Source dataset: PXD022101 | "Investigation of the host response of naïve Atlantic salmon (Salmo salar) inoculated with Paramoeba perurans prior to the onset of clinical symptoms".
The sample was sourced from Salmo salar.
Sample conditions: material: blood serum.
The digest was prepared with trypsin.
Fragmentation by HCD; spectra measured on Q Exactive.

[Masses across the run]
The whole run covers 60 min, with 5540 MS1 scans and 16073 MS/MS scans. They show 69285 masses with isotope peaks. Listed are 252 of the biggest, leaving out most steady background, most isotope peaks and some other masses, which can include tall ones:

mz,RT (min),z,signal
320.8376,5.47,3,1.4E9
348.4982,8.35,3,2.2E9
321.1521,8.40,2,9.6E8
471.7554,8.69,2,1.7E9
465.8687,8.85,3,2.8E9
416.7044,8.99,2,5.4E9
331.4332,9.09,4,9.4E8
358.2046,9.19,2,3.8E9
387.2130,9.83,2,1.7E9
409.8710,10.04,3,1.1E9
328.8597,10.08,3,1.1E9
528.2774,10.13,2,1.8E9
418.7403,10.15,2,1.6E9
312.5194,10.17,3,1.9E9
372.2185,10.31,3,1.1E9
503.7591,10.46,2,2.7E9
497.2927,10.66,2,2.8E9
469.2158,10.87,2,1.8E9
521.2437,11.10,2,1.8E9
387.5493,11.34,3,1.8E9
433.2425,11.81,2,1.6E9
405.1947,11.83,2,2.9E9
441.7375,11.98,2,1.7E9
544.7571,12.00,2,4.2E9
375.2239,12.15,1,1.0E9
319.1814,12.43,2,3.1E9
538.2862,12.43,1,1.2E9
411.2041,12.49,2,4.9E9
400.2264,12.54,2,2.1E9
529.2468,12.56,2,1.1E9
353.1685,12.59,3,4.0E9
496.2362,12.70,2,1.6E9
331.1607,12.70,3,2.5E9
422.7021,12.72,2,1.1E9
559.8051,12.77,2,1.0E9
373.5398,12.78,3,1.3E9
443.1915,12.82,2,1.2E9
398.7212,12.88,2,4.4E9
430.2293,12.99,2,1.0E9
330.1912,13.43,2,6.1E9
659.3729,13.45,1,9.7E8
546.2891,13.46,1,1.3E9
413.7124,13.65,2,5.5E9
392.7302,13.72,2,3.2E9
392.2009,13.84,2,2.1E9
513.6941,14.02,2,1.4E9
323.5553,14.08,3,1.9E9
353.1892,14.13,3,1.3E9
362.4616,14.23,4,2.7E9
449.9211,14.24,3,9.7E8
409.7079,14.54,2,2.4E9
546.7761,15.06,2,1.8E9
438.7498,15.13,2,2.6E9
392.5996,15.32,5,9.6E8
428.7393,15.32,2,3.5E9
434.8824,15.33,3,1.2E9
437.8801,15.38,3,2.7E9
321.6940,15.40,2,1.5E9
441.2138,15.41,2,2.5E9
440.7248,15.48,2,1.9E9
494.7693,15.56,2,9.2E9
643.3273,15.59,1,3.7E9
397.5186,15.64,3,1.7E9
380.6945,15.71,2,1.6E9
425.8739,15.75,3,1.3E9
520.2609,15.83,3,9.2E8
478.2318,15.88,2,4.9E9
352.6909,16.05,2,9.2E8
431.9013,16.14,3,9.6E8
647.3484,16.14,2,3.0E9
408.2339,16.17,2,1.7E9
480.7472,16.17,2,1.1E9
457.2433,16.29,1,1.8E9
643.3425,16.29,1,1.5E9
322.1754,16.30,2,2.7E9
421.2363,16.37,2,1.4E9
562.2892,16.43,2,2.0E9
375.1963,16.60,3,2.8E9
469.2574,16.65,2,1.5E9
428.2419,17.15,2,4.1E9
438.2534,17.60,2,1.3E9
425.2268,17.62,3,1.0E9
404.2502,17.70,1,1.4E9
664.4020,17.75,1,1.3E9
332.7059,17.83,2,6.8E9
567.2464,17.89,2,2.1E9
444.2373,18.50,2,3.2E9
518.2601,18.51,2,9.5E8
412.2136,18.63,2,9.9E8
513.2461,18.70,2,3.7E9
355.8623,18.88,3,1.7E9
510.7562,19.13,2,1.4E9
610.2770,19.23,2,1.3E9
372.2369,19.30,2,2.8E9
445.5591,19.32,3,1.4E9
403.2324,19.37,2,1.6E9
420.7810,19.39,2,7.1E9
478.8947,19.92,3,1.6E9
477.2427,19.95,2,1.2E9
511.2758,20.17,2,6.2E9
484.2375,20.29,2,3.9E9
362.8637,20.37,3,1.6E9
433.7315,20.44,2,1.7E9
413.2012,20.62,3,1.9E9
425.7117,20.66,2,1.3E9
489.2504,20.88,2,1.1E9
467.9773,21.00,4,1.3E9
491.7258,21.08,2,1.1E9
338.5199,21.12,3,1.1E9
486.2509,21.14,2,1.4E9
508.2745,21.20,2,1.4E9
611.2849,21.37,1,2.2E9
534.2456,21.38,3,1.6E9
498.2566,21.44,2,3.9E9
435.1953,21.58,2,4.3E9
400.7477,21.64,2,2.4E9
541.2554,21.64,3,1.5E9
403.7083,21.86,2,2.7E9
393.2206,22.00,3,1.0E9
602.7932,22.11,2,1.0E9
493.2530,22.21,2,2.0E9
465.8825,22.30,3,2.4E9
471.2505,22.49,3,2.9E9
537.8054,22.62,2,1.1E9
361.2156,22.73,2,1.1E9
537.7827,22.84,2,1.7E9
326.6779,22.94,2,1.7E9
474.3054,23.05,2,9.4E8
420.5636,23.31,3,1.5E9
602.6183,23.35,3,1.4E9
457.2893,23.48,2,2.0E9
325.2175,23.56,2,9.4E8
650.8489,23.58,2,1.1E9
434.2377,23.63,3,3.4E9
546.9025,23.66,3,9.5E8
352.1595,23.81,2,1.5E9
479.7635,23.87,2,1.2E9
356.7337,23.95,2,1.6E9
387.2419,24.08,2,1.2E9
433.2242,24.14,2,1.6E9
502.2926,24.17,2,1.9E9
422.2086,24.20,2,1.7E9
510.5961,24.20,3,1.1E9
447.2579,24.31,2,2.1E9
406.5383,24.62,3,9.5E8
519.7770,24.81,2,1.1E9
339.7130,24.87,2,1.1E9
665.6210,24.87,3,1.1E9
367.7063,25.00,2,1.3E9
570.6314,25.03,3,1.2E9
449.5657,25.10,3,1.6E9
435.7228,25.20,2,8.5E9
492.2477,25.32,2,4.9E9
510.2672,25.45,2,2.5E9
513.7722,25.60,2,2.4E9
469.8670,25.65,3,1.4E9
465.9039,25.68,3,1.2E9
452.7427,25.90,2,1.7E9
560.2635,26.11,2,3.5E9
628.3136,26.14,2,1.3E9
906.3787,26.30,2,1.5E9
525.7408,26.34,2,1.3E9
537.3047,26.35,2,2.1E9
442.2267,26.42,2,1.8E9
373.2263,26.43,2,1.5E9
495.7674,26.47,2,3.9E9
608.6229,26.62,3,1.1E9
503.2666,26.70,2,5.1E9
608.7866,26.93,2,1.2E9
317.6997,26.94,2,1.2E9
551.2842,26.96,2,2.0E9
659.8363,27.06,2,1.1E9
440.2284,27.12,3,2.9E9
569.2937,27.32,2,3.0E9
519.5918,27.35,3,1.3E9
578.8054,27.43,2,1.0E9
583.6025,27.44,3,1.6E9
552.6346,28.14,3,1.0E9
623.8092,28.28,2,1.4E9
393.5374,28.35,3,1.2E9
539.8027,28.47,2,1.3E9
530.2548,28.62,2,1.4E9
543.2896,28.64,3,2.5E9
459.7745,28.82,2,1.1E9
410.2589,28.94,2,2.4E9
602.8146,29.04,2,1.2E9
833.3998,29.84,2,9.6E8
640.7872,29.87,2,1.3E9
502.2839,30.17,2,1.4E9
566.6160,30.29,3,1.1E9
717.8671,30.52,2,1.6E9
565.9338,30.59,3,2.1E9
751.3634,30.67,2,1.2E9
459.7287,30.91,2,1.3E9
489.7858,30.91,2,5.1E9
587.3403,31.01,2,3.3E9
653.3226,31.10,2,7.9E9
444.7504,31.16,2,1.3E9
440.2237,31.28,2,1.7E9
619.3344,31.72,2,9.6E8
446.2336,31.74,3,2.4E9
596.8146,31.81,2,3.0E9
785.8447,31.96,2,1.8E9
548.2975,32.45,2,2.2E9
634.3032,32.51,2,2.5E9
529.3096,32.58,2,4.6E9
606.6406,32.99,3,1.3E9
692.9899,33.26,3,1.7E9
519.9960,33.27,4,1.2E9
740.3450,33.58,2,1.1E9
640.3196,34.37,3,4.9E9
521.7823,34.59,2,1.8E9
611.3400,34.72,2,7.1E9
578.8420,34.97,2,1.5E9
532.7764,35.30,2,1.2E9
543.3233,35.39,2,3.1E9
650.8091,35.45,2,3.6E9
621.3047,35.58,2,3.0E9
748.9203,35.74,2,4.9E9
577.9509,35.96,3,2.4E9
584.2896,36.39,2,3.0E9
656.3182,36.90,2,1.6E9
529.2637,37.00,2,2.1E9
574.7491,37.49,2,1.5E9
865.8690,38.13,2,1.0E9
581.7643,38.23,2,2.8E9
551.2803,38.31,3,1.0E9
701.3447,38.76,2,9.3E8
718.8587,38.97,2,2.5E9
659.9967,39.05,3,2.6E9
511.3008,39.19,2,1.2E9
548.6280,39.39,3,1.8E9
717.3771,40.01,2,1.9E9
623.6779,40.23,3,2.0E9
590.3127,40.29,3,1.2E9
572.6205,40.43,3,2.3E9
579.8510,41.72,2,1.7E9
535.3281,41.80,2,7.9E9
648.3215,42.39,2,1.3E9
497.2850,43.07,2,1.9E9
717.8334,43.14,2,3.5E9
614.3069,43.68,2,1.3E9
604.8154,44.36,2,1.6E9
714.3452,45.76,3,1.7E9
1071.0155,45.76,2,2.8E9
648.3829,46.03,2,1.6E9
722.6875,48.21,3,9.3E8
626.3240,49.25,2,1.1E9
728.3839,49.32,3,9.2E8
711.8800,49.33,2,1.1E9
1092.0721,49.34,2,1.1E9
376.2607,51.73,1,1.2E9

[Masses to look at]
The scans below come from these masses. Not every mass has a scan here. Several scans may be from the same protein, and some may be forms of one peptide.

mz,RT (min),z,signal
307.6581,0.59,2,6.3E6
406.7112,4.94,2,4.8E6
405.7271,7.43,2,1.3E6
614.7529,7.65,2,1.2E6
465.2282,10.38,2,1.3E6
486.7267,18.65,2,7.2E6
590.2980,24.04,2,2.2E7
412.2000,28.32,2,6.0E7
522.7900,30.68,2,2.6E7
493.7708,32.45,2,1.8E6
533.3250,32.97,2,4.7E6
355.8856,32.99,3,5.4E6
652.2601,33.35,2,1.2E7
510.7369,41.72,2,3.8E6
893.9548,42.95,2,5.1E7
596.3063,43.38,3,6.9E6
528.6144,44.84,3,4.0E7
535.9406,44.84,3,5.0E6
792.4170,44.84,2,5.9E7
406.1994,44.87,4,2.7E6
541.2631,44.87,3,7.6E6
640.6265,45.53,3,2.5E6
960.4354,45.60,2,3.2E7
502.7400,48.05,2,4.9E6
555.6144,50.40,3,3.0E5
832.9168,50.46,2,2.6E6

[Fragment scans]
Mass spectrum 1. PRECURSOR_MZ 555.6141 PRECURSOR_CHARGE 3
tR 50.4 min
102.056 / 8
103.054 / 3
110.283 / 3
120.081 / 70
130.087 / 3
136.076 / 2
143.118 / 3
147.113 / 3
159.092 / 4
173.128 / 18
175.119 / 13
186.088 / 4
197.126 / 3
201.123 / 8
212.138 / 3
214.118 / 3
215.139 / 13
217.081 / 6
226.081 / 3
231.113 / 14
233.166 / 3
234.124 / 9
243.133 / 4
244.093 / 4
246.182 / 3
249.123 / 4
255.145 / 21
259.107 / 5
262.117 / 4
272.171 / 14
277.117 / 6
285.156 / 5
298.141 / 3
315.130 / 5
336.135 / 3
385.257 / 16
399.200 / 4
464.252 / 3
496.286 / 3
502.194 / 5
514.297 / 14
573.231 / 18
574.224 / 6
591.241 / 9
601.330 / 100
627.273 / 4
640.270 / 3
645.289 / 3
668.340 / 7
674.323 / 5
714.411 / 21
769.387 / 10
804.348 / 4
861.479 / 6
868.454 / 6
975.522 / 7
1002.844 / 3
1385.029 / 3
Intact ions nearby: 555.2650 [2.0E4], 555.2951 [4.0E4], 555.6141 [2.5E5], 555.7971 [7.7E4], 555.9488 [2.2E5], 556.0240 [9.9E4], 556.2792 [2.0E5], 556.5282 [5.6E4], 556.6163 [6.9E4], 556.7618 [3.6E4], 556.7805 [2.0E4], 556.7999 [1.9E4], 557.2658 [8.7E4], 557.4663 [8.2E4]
Proposed peptide: EFENAVNFISEIPR
Confidence in the match: 99%
Could also be: nothing close
Protein: a variant or close relative of Uncharacterized protein LOC106573538 (LOC106573538, A0A1S3MLN9)
Fragment annotation: a1 102.056 | immonium F 120.081 | internal IS-CO 173.128 | y1 175.119 | internal NA 186.088 | internal IS 201.123 | internal VN 214.118 | internal EI-CO 215.139 | internal SE 217.081 | internal EN-H2O 226.081 | internal NF-CO 234.124 | internal EI 243.133 | internal EN 244.093 | a2 249.123 | y2-NH3 255.145 | b2-H2O 259.107 | internal NF 262.117 | y2 272.171 | b2 277.117 | internal NAV 285.156 | internal ENA 315.130 | y3 385.257 | internal NAVN 399.200 | y4-H2O 496.286 | b4-H2O 502.194 | y4 514.297 | b5-H2O 573.231 | b5 591.241 | y5 601.330 | y6 714.411 | b7 804.348 | y7 861.479 | y8 975.522

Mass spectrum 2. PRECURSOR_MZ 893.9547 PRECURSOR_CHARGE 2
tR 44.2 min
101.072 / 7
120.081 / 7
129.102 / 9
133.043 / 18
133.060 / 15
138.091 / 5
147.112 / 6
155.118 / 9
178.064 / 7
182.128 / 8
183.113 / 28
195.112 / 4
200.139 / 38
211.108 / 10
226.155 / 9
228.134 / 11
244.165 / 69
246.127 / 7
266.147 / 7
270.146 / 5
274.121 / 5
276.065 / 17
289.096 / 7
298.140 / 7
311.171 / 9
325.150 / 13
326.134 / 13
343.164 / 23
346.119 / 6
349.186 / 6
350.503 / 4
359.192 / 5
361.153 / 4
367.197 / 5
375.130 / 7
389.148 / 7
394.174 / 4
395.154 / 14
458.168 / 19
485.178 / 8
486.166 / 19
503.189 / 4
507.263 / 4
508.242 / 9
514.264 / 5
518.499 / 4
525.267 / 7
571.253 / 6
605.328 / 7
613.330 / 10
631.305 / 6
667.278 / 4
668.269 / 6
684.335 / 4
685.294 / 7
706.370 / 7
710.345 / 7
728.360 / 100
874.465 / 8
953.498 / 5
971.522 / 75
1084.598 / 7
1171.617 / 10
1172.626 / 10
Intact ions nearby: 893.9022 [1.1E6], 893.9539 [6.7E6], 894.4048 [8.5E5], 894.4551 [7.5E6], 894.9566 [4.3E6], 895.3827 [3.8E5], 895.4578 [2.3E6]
Proposed peptide: QVDC[Carbamidomethyl]LSLPPATFVDPK
Confidence in the match: 99%
Could also be: nothing close
Protein: Uncharacterized protein LOC106573538 (LOC106573538, A0A1S3MLN9)
Fragment annotation: a1 101.072 | immonium F 120.081 | y1-H2O 129.102 | immonium C(cam) 133.043 | y1 147.112 | internal PP 195.112 | a2 200.139 | b2-NH3 211.108 | y2-H2O 226.155 | b2 228.134 | y2 244.165 | internal C[Carbamidomethyl]L-CO 246.127 | internal PPA 266.147 | internal PAT 270.146 | internal C[Carbamidomethyl]L 274.121 | internal DC[Carbamidomethyl] 276.065 | b3-H2O 325.150 | b3-NH3 326.134 | b3 343.164 | y3 359.192 | internal C[Carbamidomethyl]LS 361.153 | internal PPAT 367.197 | internal VDC[Carbamidomethyl] 375.130 | internal DC[Carbamidomethyl]L 389.148 | b4-H2O 485.178 | b4-NH3 486.166 | b4 503.189 | internal PPATF 514.264 | y5 605.328 | internal PPATFV 613.330 | internal PATFVD 631.305 | b6-H2O 685.294 | y6 706.370 | y8 874.465 | y9-H2O 953.498 | y9 971.522 | y10 1084.598 | y11 1171.617 | y11 M+1 1172.626

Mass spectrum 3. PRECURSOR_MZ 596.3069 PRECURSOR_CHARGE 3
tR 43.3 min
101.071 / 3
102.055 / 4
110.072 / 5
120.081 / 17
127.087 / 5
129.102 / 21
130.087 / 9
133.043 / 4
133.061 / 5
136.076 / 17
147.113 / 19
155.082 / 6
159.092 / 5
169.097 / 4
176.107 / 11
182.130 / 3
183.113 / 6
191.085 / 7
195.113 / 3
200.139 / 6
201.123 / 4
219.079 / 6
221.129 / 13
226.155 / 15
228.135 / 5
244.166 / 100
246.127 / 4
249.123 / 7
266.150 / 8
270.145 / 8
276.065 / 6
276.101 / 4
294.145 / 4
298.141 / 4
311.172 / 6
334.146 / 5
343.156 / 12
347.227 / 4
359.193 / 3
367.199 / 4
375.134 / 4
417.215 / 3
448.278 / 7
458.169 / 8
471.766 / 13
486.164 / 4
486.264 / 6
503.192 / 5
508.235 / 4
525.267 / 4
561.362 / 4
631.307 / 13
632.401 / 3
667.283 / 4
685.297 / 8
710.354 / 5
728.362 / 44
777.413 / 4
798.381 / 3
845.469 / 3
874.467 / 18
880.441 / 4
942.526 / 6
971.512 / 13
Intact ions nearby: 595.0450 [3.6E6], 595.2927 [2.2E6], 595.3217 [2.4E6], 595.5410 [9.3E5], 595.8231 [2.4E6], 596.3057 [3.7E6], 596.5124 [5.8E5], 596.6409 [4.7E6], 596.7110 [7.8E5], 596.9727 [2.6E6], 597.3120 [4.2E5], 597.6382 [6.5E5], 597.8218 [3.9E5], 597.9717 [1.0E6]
Same neutral mass as scan 2, at another charge. Recurring here: that scan's b2, b4, y1, y2, y3, y8 and y9.
Proposed peptide: QVDC[Carbamidomethyl]LSLPPATFVDPK
Confidence in the match: 99%
Could also be: nothing close
Protein: Uncharacterized protein LOC106573538 (LOC106573538, A0A1S3MLN9)
Fragment annotation: a1 101.071 | immonium F 120.081 | y1-H2O 129.102 | y1-NH3 130.087 | immonium C(cam) 133.043 | y1 147.113 | internal PA 169.097 | internal LS-H2O 183.113 | internal PP 195.113 | a2 200.139 | internal LS 201.123 | internal TF-CO 221.129 | y2-H2O 226.155 | b2 228.135 | y2 244.166 | internal TF 249.123 | internal PPA 266.150 | internal PAT 270.145 | internal DC[Carbamidomethyl] 276.065 | y3 359.193 | internal PPAT 367.199 | internal VDC[Carbamidomethyl] 375.134 | internal PATF 417.215 | b4-NH3 486.164 | y9 2+ 486.264 | b4 503.192 | internal PATFVD 631.307 | b6-H2O 685.297 | y7 777.413 | b7-H2O 798.381 | y8 874.467 | y9 971.512

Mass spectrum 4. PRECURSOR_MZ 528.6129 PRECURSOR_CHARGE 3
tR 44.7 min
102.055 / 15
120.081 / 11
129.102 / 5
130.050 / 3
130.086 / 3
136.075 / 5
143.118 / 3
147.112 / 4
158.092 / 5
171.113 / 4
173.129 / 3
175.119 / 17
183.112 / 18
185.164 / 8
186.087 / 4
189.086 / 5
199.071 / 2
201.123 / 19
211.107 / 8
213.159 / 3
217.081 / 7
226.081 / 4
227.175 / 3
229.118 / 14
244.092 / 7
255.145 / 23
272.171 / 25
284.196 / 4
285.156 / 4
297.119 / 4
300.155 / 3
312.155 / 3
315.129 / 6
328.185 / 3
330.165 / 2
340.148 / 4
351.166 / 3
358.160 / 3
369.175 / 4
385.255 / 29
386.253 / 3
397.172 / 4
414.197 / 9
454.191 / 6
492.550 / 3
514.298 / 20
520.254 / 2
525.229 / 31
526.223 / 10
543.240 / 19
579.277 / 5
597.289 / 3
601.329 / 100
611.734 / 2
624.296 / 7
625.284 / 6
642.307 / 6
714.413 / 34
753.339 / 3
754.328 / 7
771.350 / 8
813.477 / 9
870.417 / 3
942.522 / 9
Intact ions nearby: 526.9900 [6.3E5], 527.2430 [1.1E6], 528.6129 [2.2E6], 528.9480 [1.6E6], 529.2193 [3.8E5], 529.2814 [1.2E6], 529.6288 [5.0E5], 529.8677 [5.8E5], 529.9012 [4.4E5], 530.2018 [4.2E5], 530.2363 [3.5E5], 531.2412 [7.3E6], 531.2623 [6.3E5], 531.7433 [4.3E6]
Proposed peptide: EVENAVEVISEIPR
Confidence in the match: 99%
Could also be: nothing close
Protein: Uncharacterized protein LOC106573538 (LOC106573538, A0A1S3MLN9)
Fragment annotation: a1 102.055 | internal AV-CO 143.118 | y1-NH3 158.092 | internal AV 171.113 | y1 175.119 | internal VI-CO 185.164 | internal NA 186.087 | internal SE-CO 189.086 | internal SE-H2O 199.071 | a2 201.123 | b2-H2O 211.107 | internal VI 213.159 | internal SE 217.081 | internal EN-H2O 226.081 | b2 229.118 | internal EN 244.092 | y2-NH3 255.145 | y2 272.171 | internal NAV 285.156 | internal ENA-H2O 297.119 | internal AVE 300.155 | internal ENA 315.129 | internal VEV 328.185 | a3 330.165 | b3-H2O 340.148 | b3 358.160 | y3 385.255 | internal VENA 414.197 | b4-H2O 454.191 | y4 514.298 | b5-H2O 525.229 | b5 543.240 | y5 601.329 | b6-H2O 624.296 | b6-NH3 625.284 | b6 642.307 | y6 714.413 | b7-H2O 753.339 | b7-NH3 754.328 | b7 771.350 | y7 813.477 | b8 870.417 | y8 942.522

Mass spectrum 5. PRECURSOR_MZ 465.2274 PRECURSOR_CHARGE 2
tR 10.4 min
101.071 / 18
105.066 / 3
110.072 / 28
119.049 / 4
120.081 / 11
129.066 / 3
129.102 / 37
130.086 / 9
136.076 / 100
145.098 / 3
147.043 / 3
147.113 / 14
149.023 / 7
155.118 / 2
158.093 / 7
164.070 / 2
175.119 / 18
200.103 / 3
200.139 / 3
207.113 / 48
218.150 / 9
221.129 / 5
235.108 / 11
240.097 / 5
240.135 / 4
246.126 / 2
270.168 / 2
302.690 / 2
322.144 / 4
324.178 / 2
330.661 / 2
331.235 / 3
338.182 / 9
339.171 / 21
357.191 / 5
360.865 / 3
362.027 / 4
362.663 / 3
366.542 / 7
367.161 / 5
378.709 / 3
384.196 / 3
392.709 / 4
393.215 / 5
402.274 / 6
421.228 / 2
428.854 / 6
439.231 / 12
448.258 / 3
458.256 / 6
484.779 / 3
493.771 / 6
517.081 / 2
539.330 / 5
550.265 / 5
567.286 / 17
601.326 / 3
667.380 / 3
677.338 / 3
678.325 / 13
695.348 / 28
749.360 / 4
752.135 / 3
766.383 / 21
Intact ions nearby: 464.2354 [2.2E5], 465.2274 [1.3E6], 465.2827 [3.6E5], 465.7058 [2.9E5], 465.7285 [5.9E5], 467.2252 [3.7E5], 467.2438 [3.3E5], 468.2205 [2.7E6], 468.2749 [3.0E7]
Proposed peptide: YAQQTYR
Confidence in the match: 99%
Could also be: nothing close
Protein: Rho GDP-dissociation inhibitor 1 (GDIR, B5X0W2)
Fragment annotation: immonium Q 101.071 | immonium Y 136.076 | y1-NH3 158.093 | y1 175.119 | internal AQ 200.103 | a2 207.113 | b2 235.108 | y2 338.182 | y5-H2O 2+ 339.171 | y3 439.231 | y4-NH3 550.265 | y4 567.286 | y5-H2O 677.338 | y5-NH3 678.325 | y5 695.348 | y6-NH3 749.360 | y6 766.383

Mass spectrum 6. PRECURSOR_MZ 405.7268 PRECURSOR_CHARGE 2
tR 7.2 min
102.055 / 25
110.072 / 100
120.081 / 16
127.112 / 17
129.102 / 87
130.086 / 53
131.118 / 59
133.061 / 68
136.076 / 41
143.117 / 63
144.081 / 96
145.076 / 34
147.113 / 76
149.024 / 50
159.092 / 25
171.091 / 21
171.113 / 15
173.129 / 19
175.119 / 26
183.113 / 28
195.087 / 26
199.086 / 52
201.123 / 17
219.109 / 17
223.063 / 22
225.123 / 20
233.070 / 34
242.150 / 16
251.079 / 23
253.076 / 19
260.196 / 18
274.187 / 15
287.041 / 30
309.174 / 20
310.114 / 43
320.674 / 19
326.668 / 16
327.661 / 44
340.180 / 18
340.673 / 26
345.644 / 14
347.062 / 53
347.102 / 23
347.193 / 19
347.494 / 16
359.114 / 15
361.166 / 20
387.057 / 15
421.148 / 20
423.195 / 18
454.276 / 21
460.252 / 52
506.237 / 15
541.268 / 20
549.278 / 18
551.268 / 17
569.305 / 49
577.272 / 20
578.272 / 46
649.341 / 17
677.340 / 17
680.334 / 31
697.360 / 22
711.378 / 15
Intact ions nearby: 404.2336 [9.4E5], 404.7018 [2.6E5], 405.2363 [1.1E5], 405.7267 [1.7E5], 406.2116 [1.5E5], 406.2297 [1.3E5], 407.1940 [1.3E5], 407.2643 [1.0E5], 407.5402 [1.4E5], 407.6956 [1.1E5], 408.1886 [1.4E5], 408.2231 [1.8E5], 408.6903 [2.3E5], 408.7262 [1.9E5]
Proposed peptide: LQDGHIK
Confidence in the match: 95%
Could also be: nothing close
Protein: Multiple inositol polyphosphate phosphatase 1 (LOC106577007, A0A1S3N460)
Fragment annotation: immonium H 110.072 | y1-H2O 129.102 | y1-NH3 130.086 | y1 147.113 | b2-NH3 225.123 | b2 242.150 | y2 260.196 | internal DGH 310.114 | y6-H2O 2+ 340.180 | y6-NH3 2+ 340.673 | y4 454.276 | b5 551.268 | y5 569.305 | y6-NH3 680.334 | y6 697.360

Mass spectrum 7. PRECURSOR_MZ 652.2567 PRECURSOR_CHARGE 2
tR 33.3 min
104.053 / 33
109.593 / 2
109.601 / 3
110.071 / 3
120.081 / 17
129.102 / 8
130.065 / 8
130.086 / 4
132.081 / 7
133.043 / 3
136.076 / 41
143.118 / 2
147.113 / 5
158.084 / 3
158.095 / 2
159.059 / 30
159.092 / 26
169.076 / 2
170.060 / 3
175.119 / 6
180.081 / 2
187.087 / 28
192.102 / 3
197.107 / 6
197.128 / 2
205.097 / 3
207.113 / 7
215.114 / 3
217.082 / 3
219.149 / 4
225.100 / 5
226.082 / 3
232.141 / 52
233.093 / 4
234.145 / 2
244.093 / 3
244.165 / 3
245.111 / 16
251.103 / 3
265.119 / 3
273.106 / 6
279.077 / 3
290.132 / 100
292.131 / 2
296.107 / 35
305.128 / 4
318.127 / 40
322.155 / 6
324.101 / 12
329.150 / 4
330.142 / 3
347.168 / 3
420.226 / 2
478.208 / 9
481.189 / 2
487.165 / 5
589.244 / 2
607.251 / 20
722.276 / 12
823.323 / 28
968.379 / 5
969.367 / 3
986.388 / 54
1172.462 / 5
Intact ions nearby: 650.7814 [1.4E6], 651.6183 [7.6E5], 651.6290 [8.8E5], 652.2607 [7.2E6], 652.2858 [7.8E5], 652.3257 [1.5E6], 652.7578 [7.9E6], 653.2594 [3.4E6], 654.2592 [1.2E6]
Proposed peptide: MWYTDEMDGR
Confidence in the match: 99%
Could also be: nothing close
Protein: Multiple inositol polyphosphate phosphatase 1 (LOC106577007, A0A1S3N460)
Fragment annotation: immonium M 104.053 | immonium Y 136.076 | y1-NH3 158.095 | immonium W 159.092 | y1 175.119 | y2-NH3 215.114 | internal TD 217.082 | y2 232.141 | internal YT 265.119 | a2 290.132 | b2 318.127 | y3-NH3 330.142 | y3 347.168 | y4 478.208 | b3 481.189 | y5-H2O 589.244 | y5 607.251 | y6 722.276 | y7 823.323 | y8-H2O 968.379 | y8-NH3 969.367 | y8 986.388 | y9 1172.462

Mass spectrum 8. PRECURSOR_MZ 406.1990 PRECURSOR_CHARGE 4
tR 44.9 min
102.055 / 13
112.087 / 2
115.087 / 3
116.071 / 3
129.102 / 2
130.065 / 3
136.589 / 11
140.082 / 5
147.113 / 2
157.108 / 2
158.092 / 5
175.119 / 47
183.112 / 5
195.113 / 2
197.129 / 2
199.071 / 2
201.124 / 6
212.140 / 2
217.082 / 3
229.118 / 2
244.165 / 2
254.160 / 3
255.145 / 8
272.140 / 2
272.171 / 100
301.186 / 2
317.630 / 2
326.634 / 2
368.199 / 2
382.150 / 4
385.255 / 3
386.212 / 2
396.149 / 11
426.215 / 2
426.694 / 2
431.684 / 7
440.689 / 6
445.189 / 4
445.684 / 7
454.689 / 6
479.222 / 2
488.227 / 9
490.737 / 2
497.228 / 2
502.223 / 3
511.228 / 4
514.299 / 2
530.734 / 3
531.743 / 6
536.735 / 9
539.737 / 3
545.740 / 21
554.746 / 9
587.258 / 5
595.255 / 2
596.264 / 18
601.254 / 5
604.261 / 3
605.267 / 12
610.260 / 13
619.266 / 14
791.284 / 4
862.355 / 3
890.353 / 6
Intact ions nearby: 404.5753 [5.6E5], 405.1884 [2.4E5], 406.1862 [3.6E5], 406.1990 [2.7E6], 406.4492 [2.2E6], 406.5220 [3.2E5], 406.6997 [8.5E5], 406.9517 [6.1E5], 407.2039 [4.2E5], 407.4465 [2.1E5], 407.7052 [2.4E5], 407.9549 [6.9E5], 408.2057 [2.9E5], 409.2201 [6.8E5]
Proposed peptide: EVENAVEVISEIPR with a calcium ion in place of two protons (+37.947 Da) (unlocalised)
Confidence in the match: 40%
Could also be: nothing close
Protein: Uncharacterized protein LOC106573538 (LOC106573538, A0A1S3MLN9), if the peptide is right
Fragment annotation: a1 102.055 | immonium R-NH3 112.087 | y2 2+ 136.589 | y1-H2O 157.108 | y1-NH3 158.092 | y1 175.119 | internal SE-H2O 199.071 | a2 201.124 | internal SE 217.082 | b2 229.118 | y2-H2O 254.160 | y2-NH3 255.145 | y2 272.171 | y3 385.255 | y8 2+ 490.737 | y4 514.299 | b7-H2O 791.284 | b8-H2O 890.353

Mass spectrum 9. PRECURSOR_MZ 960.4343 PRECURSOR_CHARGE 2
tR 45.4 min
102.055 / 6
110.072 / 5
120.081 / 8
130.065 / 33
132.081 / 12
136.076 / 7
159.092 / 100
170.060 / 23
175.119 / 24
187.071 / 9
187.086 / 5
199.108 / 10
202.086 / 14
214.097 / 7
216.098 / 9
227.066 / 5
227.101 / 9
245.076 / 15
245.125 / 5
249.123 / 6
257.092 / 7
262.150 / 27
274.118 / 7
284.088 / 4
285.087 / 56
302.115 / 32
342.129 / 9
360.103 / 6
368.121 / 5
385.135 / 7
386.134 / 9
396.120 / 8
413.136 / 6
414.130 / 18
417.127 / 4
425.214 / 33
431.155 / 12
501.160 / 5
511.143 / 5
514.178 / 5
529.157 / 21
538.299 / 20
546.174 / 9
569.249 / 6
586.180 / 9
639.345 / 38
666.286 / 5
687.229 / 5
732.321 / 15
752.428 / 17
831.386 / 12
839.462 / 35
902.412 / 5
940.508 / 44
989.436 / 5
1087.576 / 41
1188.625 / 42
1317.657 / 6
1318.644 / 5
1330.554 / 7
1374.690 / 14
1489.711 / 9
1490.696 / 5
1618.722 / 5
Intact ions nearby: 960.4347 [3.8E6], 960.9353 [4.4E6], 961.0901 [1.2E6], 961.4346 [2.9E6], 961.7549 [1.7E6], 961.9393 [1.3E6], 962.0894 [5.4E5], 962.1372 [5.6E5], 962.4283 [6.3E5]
Proposed peptide: WDEDGETFTSLTLYSR
Confidence in the match: 99%
Could also be: nothing close
Protein: a variant or close relative of Uncharacterized protein LOC106573538 (LOC106573538, A0A1S3MLN9)
Fragment annotation: immonium E 102.055 | immonium F 120.081 | immonium Y 136.076 | immonium W 159.092 | y1 175.119 | internal GE 187.071 | internal DE-H2O 227.066 | internal DE 245.076 | y2-NH3 245.125 | internal TF 249.123 | y2 262.150 | a2 274.118 | b2 302.115 | internal DED 360.103 | internal DEDG 417.127 | y3 425.214 | b3 431.155 | y4 538.299 | y5 639.345 | y6 752.428 | y7 839.462 | y8 940.508 | y9 1087.576 | y10 1188.625 | y11 1317.657 | y12 1374.690 | y13 1489.711

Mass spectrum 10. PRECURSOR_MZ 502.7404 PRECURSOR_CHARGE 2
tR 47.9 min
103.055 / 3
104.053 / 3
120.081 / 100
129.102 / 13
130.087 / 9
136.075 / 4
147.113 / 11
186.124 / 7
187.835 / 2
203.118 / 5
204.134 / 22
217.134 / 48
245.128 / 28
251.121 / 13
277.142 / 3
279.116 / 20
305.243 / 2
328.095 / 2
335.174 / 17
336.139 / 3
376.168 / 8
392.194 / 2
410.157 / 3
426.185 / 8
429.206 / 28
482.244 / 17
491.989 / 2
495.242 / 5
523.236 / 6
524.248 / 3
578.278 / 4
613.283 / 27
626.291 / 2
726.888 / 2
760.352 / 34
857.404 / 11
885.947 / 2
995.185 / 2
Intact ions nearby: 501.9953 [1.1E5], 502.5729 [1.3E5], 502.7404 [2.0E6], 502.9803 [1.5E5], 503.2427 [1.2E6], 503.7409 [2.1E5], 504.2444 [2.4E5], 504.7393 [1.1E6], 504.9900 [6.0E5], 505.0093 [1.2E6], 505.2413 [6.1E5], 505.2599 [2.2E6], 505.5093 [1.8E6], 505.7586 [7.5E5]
Proposed peptide: FPFMFMGK
Confidence in the match: 99%
Could also be: nothing close
Protein: 72 kDa type IV collagenase (LOC106562416, A0A1S3KVU5)
Fragment annotation: immonium M 104.053 | immonium F 120.081 | y1-H2O 129.102 | y1-NH3 130.087 | y1 147.113 | y2-H2O 186.124 | y2 204.134 | a2 217.134 | b2 245.128 | internal FM-CO 251.121 | internal FM 279.116 | y3 335.174 | internal FMG 336.139 | internal PFM 376.168 | b3 392.194 | internal MFM 410.157 | internal FMF 426.185 | y7 2+ 429.206 | y4 482.244 | a4 495.242 | b4 523.236 | y5 613.283 | y6 760.352 | y7 857.404

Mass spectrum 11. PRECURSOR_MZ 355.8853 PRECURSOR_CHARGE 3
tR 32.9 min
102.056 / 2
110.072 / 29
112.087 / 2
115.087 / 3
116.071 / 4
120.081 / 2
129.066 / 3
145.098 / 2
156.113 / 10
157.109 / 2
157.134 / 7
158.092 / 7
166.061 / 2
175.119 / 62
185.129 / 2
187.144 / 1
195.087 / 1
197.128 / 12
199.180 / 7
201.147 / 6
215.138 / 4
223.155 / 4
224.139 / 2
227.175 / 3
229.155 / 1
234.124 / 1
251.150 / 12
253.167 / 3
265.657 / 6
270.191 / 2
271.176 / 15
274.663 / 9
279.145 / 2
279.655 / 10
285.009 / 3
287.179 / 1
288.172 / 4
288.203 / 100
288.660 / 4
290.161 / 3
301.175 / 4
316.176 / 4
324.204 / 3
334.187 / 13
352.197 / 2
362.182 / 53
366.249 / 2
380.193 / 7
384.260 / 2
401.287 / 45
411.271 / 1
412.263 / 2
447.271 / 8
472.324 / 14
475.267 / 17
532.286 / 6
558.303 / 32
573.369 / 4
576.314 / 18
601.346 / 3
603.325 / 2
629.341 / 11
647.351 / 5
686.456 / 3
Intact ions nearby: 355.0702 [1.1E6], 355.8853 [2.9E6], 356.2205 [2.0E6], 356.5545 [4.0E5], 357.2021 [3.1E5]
Proposed peptide: EIHLTAIIR
Confidence in the match: 99%
Could also be: nothing close
Protein: Multiple inositol polyphosphate phosphatase 1 (LOC106577007, A0A1S3N460)
Fragment annotation: a1 102.056 | immonium H 110.072 | immonium R-NH3 112.087 | y1-H2O 157.109 | internal AI-CO 157.134 | y1-NH3 158.092 | y1 175.119 | internal AI 185.129 | internal II-CO 199.180 | y3 2+ 201.147 | a2 215.138 | internal IH-CO 223.155 | internal II 227.175 | internal IH 251.150 | y2-H2O 270.191 | y2-NH3 271.176 | y2 288.203 | b5-H2O 2+ 288.660 | a3 352.197 | b3-H2O 362.182 | b3 380.193 | y3-NH3 384.260 | y3 401.287 | y7 2+ 412.263 | y4 472.324 | b4-H2O 475.267 | y5 573.369 | b5-H2O 576.314 | b6-H2O 647.351 | y6 686.456

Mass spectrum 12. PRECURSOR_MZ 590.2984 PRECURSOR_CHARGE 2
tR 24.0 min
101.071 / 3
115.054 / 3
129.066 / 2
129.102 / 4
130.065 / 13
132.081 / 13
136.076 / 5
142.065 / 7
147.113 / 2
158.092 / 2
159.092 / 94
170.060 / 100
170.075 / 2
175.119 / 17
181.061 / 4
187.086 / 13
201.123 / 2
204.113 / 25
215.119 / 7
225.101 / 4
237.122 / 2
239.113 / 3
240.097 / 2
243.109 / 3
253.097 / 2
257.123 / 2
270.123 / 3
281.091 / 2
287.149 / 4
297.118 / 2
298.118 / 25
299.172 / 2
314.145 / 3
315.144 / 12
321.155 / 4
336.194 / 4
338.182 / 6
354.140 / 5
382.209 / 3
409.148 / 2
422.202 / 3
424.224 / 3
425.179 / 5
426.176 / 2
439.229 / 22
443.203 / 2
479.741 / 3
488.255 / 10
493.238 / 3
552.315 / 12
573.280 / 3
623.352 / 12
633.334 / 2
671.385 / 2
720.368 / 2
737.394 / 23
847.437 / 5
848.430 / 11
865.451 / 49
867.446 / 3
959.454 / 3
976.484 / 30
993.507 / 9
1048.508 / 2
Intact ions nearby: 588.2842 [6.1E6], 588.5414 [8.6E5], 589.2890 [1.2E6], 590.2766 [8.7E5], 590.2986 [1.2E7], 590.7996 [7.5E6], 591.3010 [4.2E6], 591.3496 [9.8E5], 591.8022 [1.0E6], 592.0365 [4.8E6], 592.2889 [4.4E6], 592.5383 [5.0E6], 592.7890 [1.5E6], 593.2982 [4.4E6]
Proposed peptide: WQQNAITYR
Confidence in the match: 99%
Could also be: nothing close
Protein: 72 kDa type IV collagenase (LOC106562416, A0A1S3KVU5)
Fragment annotation: immonium Q 101.071 | immonium Y 136.076 | y1-NH3 158.092 | immonium W 159.092 | y1 175.119 | internal QN 243.109 | internal QQ 257.123 | a2 287.149 | b2-NH3 298.118 | internal NAI 299.172 | internal QNA 314.145 | b2 315.144 | y2-NH3 321.155 | y2 338.182 | y3-NH3 422.202 | y7-H2O 2+ 424.224 | b3-NH3 426.176 | y3 439.229 | b3 443.203 | y8-H2O 2+ 488.255 | y4 552.315 | y5 623.352 | y6-NH3 720.368 | y6 737.394 | y7-H2O 847.437 | y7-NH3 848.430 | y7 865.451 | y8-NH3 976.484 | y8 993.507

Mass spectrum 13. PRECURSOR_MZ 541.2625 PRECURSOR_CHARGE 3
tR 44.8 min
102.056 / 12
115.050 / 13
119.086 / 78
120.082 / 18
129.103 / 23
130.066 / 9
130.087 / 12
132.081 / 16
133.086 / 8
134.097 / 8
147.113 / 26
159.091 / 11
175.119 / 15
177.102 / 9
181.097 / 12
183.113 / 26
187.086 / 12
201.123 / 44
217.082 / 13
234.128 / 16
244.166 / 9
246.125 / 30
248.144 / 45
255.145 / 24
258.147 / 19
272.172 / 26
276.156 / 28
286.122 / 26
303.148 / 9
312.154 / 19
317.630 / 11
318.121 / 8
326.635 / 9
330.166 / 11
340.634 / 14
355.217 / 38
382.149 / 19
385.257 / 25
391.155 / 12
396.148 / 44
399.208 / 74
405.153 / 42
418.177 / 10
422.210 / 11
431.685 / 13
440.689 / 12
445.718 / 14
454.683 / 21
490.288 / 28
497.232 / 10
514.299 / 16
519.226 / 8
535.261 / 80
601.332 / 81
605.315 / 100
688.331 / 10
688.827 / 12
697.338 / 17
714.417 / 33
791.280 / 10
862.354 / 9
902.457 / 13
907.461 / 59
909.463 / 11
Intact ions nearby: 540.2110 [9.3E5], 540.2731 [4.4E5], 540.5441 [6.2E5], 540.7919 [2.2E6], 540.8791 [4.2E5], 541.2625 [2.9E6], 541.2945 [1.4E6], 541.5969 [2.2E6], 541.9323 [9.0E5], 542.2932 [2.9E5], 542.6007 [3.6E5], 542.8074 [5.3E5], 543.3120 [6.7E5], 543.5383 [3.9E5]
Relative to scan 4, the neutral mass is about 37.95 Da heavier. Recurring here: that scan's y1, y2, y3, y4, y5 and y6.
Proposed peptide: EVENAVEVISEIPR with a calcium ion in place of two protons (+37.947 Da) (unlocalised)
Confidence in the match: 90%
Could also be: nothing close
Protein: Uncharacterized protein LOC106573538 (LOC106573538, A0A1S3MLN9)
Fragment annotation: a1 102.056 | y1 175.119 | a2 201.123 | y2-NH3 255.145 | y2 272.172 | a3 330.166 | y3 385.257 | y11 3+ 422.210 | y4 514.299 | precursor-H2O 3+ 535.261 | y5 601.332 | y12-H2O 2+ 688.331 | y12-NH3 2+ 688.827 | y12 2+ 697.338 | y6 714.417

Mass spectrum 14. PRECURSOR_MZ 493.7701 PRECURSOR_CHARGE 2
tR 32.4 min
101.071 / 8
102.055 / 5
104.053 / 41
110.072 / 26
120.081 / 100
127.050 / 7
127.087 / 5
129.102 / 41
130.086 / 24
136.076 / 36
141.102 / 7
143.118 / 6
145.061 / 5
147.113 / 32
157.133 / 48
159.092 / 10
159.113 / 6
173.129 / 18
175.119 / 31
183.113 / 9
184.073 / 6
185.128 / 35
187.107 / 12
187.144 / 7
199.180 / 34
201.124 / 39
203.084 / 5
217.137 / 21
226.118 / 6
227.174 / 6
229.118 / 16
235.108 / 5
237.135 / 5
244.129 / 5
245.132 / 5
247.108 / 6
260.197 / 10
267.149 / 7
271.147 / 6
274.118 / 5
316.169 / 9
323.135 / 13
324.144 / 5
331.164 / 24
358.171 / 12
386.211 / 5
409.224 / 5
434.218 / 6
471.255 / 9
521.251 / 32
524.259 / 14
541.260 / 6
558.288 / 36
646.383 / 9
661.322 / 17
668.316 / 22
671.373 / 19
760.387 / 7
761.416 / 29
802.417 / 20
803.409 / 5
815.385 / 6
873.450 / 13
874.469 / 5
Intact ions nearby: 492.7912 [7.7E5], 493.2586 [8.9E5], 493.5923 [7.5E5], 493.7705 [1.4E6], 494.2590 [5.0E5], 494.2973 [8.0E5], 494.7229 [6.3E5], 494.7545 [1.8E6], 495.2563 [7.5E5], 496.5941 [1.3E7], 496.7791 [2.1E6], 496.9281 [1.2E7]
Proposed peptide: none found

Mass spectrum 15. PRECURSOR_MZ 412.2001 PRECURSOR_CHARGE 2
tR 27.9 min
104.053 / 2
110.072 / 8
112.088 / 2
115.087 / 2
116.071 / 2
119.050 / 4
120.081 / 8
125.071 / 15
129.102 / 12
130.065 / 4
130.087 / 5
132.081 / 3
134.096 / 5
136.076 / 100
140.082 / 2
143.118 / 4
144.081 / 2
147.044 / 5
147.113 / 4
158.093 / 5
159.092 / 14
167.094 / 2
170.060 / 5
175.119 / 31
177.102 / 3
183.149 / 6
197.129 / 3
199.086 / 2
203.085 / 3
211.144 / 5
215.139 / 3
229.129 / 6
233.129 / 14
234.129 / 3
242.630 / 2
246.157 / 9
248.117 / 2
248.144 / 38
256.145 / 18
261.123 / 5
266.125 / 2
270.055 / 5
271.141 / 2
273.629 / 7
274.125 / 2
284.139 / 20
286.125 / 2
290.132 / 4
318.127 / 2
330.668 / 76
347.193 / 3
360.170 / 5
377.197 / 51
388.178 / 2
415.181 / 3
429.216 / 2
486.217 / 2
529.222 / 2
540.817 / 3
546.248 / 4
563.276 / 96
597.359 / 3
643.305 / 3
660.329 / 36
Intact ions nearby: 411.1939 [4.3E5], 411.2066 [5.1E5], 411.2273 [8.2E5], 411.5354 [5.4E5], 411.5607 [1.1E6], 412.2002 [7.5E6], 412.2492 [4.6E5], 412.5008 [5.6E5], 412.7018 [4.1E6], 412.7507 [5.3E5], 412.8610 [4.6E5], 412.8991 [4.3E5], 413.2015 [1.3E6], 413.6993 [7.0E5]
Proposed peptide: unassigned

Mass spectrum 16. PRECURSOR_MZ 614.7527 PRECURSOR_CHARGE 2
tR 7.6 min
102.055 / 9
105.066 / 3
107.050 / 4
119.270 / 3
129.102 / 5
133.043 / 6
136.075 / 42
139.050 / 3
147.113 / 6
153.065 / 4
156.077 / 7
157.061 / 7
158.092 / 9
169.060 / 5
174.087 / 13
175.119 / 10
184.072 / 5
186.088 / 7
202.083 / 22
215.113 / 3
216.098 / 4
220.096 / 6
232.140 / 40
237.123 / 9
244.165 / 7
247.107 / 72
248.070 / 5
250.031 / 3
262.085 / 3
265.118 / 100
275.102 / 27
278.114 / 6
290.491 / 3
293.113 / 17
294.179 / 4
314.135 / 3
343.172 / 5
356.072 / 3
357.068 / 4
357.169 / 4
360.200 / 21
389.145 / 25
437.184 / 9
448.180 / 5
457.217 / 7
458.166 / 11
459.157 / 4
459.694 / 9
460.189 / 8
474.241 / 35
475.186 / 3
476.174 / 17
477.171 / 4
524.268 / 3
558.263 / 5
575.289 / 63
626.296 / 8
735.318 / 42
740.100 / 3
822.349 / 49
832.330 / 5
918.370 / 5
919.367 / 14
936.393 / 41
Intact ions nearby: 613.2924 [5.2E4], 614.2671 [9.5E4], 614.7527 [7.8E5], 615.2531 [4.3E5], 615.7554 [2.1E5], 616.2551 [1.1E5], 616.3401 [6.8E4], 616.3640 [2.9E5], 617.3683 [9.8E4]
Proposed peptide: EYNSC[Carbamidomethyl]TNQGR
Confidence in the match: 99%
Could also be: nothing close
Protein: 72 kDa type IV collagenase (LOC106562416, A0A1S3KVU5)
Fragment annotation: a1 102.055 | immonium C(cam) 133.043 | immonium Y 136.075 | y1-NH3 158.092 | internal NS-CO 174.087 | y1 175.119 | internal NS-H2O 184.072 | internal QG 186.088 | internal NS 202.083 | y2-NH3 215.113 | internal TN 216.098 | y2 232.140 | internal SC[Carbamidomethyl] 248.070 | internal C[Carbamidomethyl]T 262.085 | a2 265.118 | b2-H2O 275.102 | internal YN 278.114 | b2 293.113 | y3-NH3 343.172 | y3 360.200 | b3-H2O 389.145 | y4-NH3 457.217 | y8-H2O 2+ 459.694 | y8-NH3 2+ 460.189 | y4 474.241 | b4-H2O 476.174 | y5-NH3 558.263 | y5 575.289 | y6 735.318 | y7 822.349 | y8-NH3 919.367 | y8 936.393

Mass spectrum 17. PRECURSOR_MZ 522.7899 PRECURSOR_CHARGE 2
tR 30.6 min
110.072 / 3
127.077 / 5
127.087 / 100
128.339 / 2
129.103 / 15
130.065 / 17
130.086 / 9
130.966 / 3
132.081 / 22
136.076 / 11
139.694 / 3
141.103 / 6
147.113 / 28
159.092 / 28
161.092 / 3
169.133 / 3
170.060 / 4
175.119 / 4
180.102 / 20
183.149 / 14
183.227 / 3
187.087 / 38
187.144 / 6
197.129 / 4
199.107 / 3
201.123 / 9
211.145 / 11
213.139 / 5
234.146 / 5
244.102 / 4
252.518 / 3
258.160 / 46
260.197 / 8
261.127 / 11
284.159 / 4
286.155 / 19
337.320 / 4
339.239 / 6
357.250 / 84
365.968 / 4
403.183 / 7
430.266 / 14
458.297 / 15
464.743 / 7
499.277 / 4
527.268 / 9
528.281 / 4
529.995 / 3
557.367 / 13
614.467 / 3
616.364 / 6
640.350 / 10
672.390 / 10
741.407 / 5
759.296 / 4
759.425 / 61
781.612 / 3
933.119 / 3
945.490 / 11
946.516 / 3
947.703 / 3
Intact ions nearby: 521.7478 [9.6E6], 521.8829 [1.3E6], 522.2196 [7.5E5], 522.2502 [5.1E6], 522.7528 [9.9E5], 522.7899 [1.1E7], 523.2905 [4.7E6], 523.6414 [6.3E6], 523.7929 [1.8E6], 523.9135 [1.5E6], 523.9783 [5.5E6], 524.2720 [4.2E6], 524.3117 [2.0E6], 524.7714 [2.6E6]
Proposed peptide: VWSDVTPLK
Confidence in the match: 99%
Could also be: nothing close
Protein: 72 kDa type IV collagenase (LOC106562416, A0A1S3KVU5)
Fragment annotation: y1-H2O 129.103 | y1-NH3 130.086 | y1 147.113 | immonium W 159.092 | internal PL-CO 183.149 | internal TP 199.107 | internal VT 201.123 | internal PL 211.145 | a2 258.160 | y2 260.197 | b2 286.155 | y3-H2O 339.239 | y3 357.250 | internal SDVT 403.183 | y4 458.297 | y8-NH3 2+ 464.743 | y5 557.367 | y6 672.390 | y7-H2O 741.407 | y7 759.425
Likely also present: RQGNALVTLSVPVSK, 3+, precursor 523.64. Ions: y2 234.146 | y4 430.266 | b5 527.268 | y6 616.364 | b6 640.350

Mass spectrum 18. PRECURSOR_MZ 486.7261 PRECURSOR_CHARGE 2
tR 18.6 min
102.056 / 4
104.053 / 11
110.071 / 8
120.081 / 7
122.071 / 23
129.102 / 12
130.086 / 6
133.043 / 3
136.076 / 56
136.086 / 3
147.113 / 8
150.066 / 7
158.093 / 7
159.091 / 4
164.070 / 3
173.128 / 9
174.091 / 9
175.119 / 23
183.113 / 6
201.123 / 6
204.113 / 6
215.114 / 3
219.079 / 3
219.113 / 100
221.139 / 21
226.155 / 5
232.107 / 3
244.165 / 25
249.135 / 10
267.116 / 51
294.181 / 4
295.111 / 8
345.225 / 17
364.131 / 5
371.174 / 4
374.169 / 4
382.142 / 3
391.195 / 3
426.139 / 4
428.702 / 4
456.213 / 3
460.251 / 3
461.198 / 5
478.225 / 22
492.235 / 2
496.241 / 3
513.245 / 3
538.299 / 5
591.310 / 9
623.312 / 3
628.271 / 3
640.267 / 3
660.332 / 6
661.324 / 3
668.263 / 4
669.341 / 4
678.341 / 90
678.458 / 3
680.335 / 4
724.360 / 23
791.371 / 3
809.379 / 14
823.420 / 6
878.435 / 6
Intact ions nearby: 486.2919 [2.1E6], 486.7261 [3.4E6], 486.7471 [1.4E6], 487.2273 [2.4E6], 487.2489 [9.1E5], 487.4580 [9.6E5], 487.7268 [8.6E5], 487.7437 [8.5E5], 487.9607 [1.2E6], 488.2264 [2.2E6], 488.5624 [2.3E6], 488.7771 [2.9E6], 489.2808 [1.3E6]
Proposed peptide: YMSISSER
Confidence in the match: 99%
Could also be: nothing close
Protein: EGF-containing fibulin-like extracellular matrix protein 1 (LOC106564782, A0A1S3L726)
Fragment annotation: immonium E 102.056 | immonium M 104.053 | immonium Y 136.076 | y1-NH3 158.093 | internal SI-CO 173.128 | y1 175.119 | internal SI-H2O 183.113 | internal SI 201.123 | internal MS 219.079 | a2 267.116 | b2 295.111 | b3-H2O 364.131 | y3-NH3 374.169 | b3 382.142 | y3 391.195 | y4-NH3 461.198 | y4 478.225 | y5 591.310 | y6-H2O 660.332 | y6 678.341 | y7-H2O 791.371 | y7 809.379

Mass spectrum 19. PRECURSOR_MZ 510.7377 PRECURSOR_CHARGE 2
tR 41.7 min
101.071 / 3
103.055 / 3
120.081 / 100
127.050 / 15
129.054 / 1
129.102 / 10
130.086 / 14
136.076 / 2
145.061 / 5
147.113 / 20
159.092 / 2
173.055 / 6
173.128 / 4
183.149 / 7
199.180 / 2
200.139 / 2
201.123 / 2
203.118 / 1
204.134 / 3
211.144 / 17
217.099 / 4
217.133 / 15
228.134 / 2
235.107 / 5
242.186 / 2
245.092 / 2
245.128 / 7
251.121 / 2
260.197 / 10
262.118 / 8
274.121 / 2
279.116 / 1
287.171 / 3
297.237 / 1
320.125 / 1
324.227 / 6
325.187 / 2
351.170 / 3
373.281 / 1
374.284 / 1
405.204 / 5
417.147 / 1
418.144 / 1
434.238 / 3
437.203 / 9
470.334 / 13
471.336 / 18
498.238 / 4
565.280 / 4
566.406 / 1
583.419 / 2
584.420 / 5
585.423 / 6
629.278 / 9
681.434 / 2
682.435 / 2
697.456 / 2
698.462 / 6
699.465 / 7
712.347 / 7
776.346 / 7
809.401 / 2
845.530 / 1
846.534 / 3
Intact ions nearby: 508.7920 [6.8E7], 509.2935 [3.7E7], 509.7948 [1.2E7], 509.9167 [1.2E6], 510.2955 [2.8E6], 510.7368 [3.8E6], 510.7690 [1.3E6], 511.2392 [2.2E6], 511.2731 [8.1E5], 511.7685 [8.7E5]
Relative to scan 10, the neutral mass is about 15.99 Da heavier. Recurring here: that scan's b2, y1 and y2. Shifted by that mass, divided by the ion's charge: that scan's y3 to 351.170, y4 to 498.238, y5 to 629.278, y6 to 776.346, y7 2+ to 437.203.
Proposed peptide: FPFMFM[Oxidation]GK
Confidence in the match: 99%
Could also be: nothing close
Protein: 72 kDa type IV collagenase (LOC106562416, A0A1S3KVU5)
Fragment annotation: immonium F 120.081 | y1-H2O 129.102 | y1-NH3 130.086 | y1 147.113 | y2 204.134 | a2 217.133 | b2 245.128 | internal FM-CO 251.121 | internal FM 279.116 | y3-CH4SO 287.171 | y3 351.170 | y7-CH4SO 2+ 405.204 | y4-CH4SO 434.238 | y7 2+ 437.203 | y4 498.238 | y5-CH4SO 565.280 | y5 629.278 | y6-CH4SO 712.347 | y6 776.346 | y7-CH4SO 809.401

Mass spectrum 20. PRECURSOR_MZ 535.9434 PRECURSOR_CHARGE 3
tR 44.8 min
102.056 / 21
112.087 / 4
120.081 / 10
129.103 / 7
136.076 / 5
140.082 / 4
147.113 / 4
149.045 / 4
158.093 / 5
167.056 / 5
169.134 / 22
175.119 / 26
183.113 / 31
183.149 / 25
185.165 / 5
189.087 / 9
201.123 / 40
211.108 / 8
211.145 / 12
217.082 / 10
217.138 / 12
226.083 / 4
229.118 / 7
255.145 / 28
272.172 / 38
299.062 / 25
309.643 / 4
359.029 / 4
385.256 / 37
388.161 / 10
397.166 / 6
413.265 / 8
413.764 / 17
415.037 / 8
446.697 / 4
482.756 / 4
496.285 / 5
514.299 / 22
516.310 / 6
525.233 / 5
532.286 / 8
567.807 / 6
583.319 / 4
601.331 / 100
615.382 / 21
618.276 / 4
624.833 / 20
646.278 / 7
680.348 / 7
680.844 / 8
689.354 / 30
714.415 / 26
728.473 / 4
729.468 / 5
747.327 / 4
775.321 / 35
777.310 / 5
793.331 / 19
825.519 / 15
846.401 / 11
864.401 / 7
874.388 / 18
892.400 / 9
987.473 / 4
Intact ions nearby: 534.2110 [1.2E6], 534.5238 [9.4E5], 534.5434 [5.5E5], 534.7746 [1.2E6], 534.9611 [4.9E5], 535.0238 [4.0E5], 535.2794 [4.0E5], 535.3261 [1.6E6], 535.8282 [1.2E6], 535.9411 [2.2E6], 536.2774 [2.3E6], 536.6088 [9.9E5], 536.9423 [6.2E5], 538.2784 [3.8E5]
Relative to scan 4, the neutral mass is about 21.99 Da heavier. Recurring here: that scan's b2, y1, y2, y3, y4, y5 and y6. Moved by the same mass: scan 4's b7 to 793.331, b8 to 892.400.
Proposed peptide: EVENAVEVISEIPR with a sodium ion in place of a proton (+21.982 Da); the site is not settled
Confidence in the match: 90%
Could also be: nothing close
Protein: Uncharacterized protein LOC106573538 (LOC106573538, A0A1S3MLN9)
Fragment annotation: a1 102.056 | immonium R-NH3 112.087 | y1-NH3 158.093 | y1 175.119 | internal IP-CO 183.149 | internal SE-CO 189.087 | a2 201.123 | b2-H2O 211.108 | internal IP 211.145 | internal SE 217.082 | b2 229.118 | y2-NH3 255.145 | y2 272.172 | y3 385.256 | y8 2+ 482.756 | y4-H2O 496.285 | y4 514.299 | b5-H2O 525.233 | y10 2+ 567.807 | y5-H2O 583.319 | y5 601.331 | y11 2+ 624.833 | y12-H2O 2+ 680.348 | y12-NH3 2+ 680.844 | y12 2+ 689.354 | y6 714.415 | b7-H2O 775.321 | b7 793.331 | b8-H2O 874.388 | b8 892.400 | b9-H2O 987.473

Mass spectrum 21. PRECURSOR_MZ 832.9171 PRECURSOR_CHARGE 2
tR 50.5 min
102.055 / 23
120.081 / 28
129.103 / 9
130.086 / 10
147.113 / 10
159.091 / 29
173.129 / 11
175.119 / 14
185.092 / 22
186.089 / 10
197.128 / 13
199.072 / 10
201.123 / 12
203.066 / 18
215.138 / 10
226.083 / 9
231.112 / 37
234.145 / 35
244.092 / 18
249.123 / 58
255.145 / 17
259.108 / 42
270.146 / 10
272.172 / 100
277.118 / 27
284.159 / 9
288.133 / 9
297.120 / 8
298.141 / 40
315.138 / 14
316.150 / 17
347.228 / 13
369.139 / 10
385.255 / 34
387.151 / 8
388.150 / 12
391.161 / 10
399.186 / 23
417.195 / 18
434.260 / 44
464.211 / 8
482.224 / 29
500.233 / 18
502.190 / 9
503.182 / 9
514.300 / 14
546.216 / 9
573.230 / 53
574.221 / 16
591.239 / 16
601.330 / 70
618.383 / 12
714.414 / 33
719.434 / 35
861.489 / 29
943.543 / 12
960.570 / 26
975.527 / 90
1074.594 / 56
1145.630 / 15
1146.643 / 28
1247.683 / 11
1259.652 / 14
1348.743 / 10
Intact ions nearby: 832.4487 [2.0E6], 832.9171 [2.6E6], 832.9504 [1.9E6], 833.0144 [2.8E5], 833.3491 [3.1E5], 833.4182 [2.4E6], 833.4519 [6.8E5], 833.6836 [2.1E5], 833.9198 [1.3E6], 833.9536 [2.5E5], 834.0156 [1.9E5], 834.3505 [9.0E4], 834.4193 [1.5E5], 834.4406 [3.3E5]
Same neutral mass as scan 1, in a different charge state and at about the same time. Recurring here: scan 1's y1, y2, y3, y4, y5, y6, y7 and y8.
Proposed peptide: EFENAVNFISEIPR
Confidence in the match: 99%
Could also be: nothing close
Protein: a variant or close relative of Uncharacterized protein LOC106573538 (LOC106573538, A0A1S3MLN9)
Fragment annotation: a1 102.055 | immonium F 120.081 | internal IS-CO 173.129 | y1 175.119 | internal NA 186.089 | internal IS 201.123 | internal EN-H2O 226.083 | internal EN 244.092 | a2 249.123 | y2-NH3 255.145 | b2-H2O 259.108 | y2 272.172 | b2 277.118 | y3 385.255 | b3-H2O 388.150 | internal FEN 391.161 | b4-H2O 502.190 | b4-NH3 503.182 | y4 514.300 | b5-H2O 573.230 | b5-NH3 574.221 | b5 591.239 | y5 601.330 | y6 714.414 | y7 861.489 | y8 975.527 | y9 1074.594 | y10 1145.630
Likely also present: DSITTWQITAISLSK, 2+, precursor 832.45. Ions: y1 147.113 | b2 203.066 | y2 234.145 | b3 316.150 | y3 347.228 | b4 417.195 | y4 434.260 | y6 618.383 | y7 719.434 | y9 960.570 | y10 1146.643 | y12 1348.743

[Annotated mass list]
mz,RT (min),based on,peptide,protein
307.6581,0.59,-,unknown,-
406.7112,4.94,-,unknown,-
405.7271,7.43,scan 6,LQDGHIK,Multiple inositol polyphosphate phosphatase 1 (A0A1S3N460)
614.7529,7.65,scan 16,EYNSC[Carbamidomethyl]TNQGR,72 kDa type IV collagenase (A0A1S3KVU5)
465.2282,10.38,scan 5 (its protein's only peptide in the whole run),YAQQTYR,GDIR (rests on one peptide)
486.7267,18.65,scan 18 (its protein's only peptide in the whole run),YMSISSER,EGF-containing fibulin-like extracellular matrix protein 1 (A0A1S3L726) (rests on one peptide)
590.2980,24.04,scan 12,WQQNAITYR,72 kDa type IV collagenase (A0A1S3KVU5)
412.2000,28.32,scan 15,unknown,-
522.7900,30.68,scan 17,VWSDVTPLK,72 kDa type IV collagenase (A0A1S3KVU5)
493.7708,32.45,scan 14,unknown,-
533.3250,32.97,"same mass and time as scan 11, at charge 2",EIHLTAIIR,Multiple inositol polyphosphate phosphatase 1 (A0A1S3N460)
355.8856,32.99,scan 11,EIHLTAIIR,Multiple inositol polyphosphate phosphatase 1 (A0A1S3N460)
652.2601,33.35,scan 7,MWYTDEMDGR,Multiple inositol polyphosphate phosphatase 1 (A0A1S3N460)
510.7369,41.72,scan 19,FPFMFM[Oxidation]GK,72 kDa type IV collagenase (A0A1S3KVU5)
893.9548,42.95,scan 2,QVDC[Carbamidomethyl]LSLPPATFVDPK,Uncharacterized protein LOC106573538 (A0A1S3MLN9)
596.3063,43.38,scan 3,QVDC[Carbamidomethyl]LSLPPATFVDPK,Uncharacterized protein LOC106573538 (A0A1S3MLN9)
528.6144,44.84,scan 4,EVENAVEVISEIPR,Uncharacterized protein LOC106573538 (A0A1S3MLN9)
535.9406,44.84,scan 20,"EVENAVEVISEIPR and a sodium ion in place of a proton (+21.982 Da), position not fixed by the fragments",Uncharacterized protein LOC106573538 (A0A1S3MLN9)
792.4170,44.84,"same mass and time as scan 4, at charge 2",EVENAVEVISEIPR,Uncharacterized protein LOC106573538 (A0A1S3MLN9)
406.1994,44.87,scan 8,EVENAVEVISEIPR with a calcium ion in place of two protons (+37.947 Da); the site is not settled (only a guess),"Uncharacterized protein LOC106573538 (A0A1S3MLN9), if the peptide is right"
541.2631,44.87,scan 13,EVENAVEVISEIPR + a calcium ion in place of two protons (+37.947 Da) (site open),Uncharacterized protein LOC106573538 (A0A1S3MLN9)
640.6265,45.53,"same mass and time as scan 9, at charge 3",WDEDGETFTSLTLYSR,a variant or close relative of Uncharacterized protein LOC106573538 (A0A1S3MLN9)
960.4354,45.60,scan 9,WDEDGETFTSLTLYSR,a variant or close relative of Uncharacterized protein LOC106573538 (A0A1S3MLN9)
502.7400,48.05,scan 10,FPFMFMGK,72 kDa type IV collagenase (A0A1S3KVU5)
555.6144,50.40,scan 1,EFENAVNFISEIPR,a variant or close relative of Uncharacterized protein LOC106573538 (A0A1S3MLN9)
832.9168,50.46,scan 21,EFENAVNFISEIPR,a variant or close relative of Uncharacterized protein LOC106573538 (A0A1S3MLN9)

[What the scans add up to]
- Scans 1, 2, 3, 4, 9, 13, 20 and 21: 4 peptides of Uncharacterized protein LOC106573538 (LOC106573538, A0A1S3MLN9) or of its close relatives. Scan 8 may belong here too.
- Scans 6, 7 and 11: 3 peptides of Multiple inositol polyphosphate phosphatase 1 (LOC106577007, A0A1S3N460). These scans cover residues 75-83, 123-132 and 161-167 of its 467 residues.
- Scans 10, 12, 16, 17 and 19: 4 peptides of 72 kDa type IV collagenase (LOC106562416, A0A1S3KVU5). These scans cover residues 120-128, 151-159 and 236-253 of its 659 residues.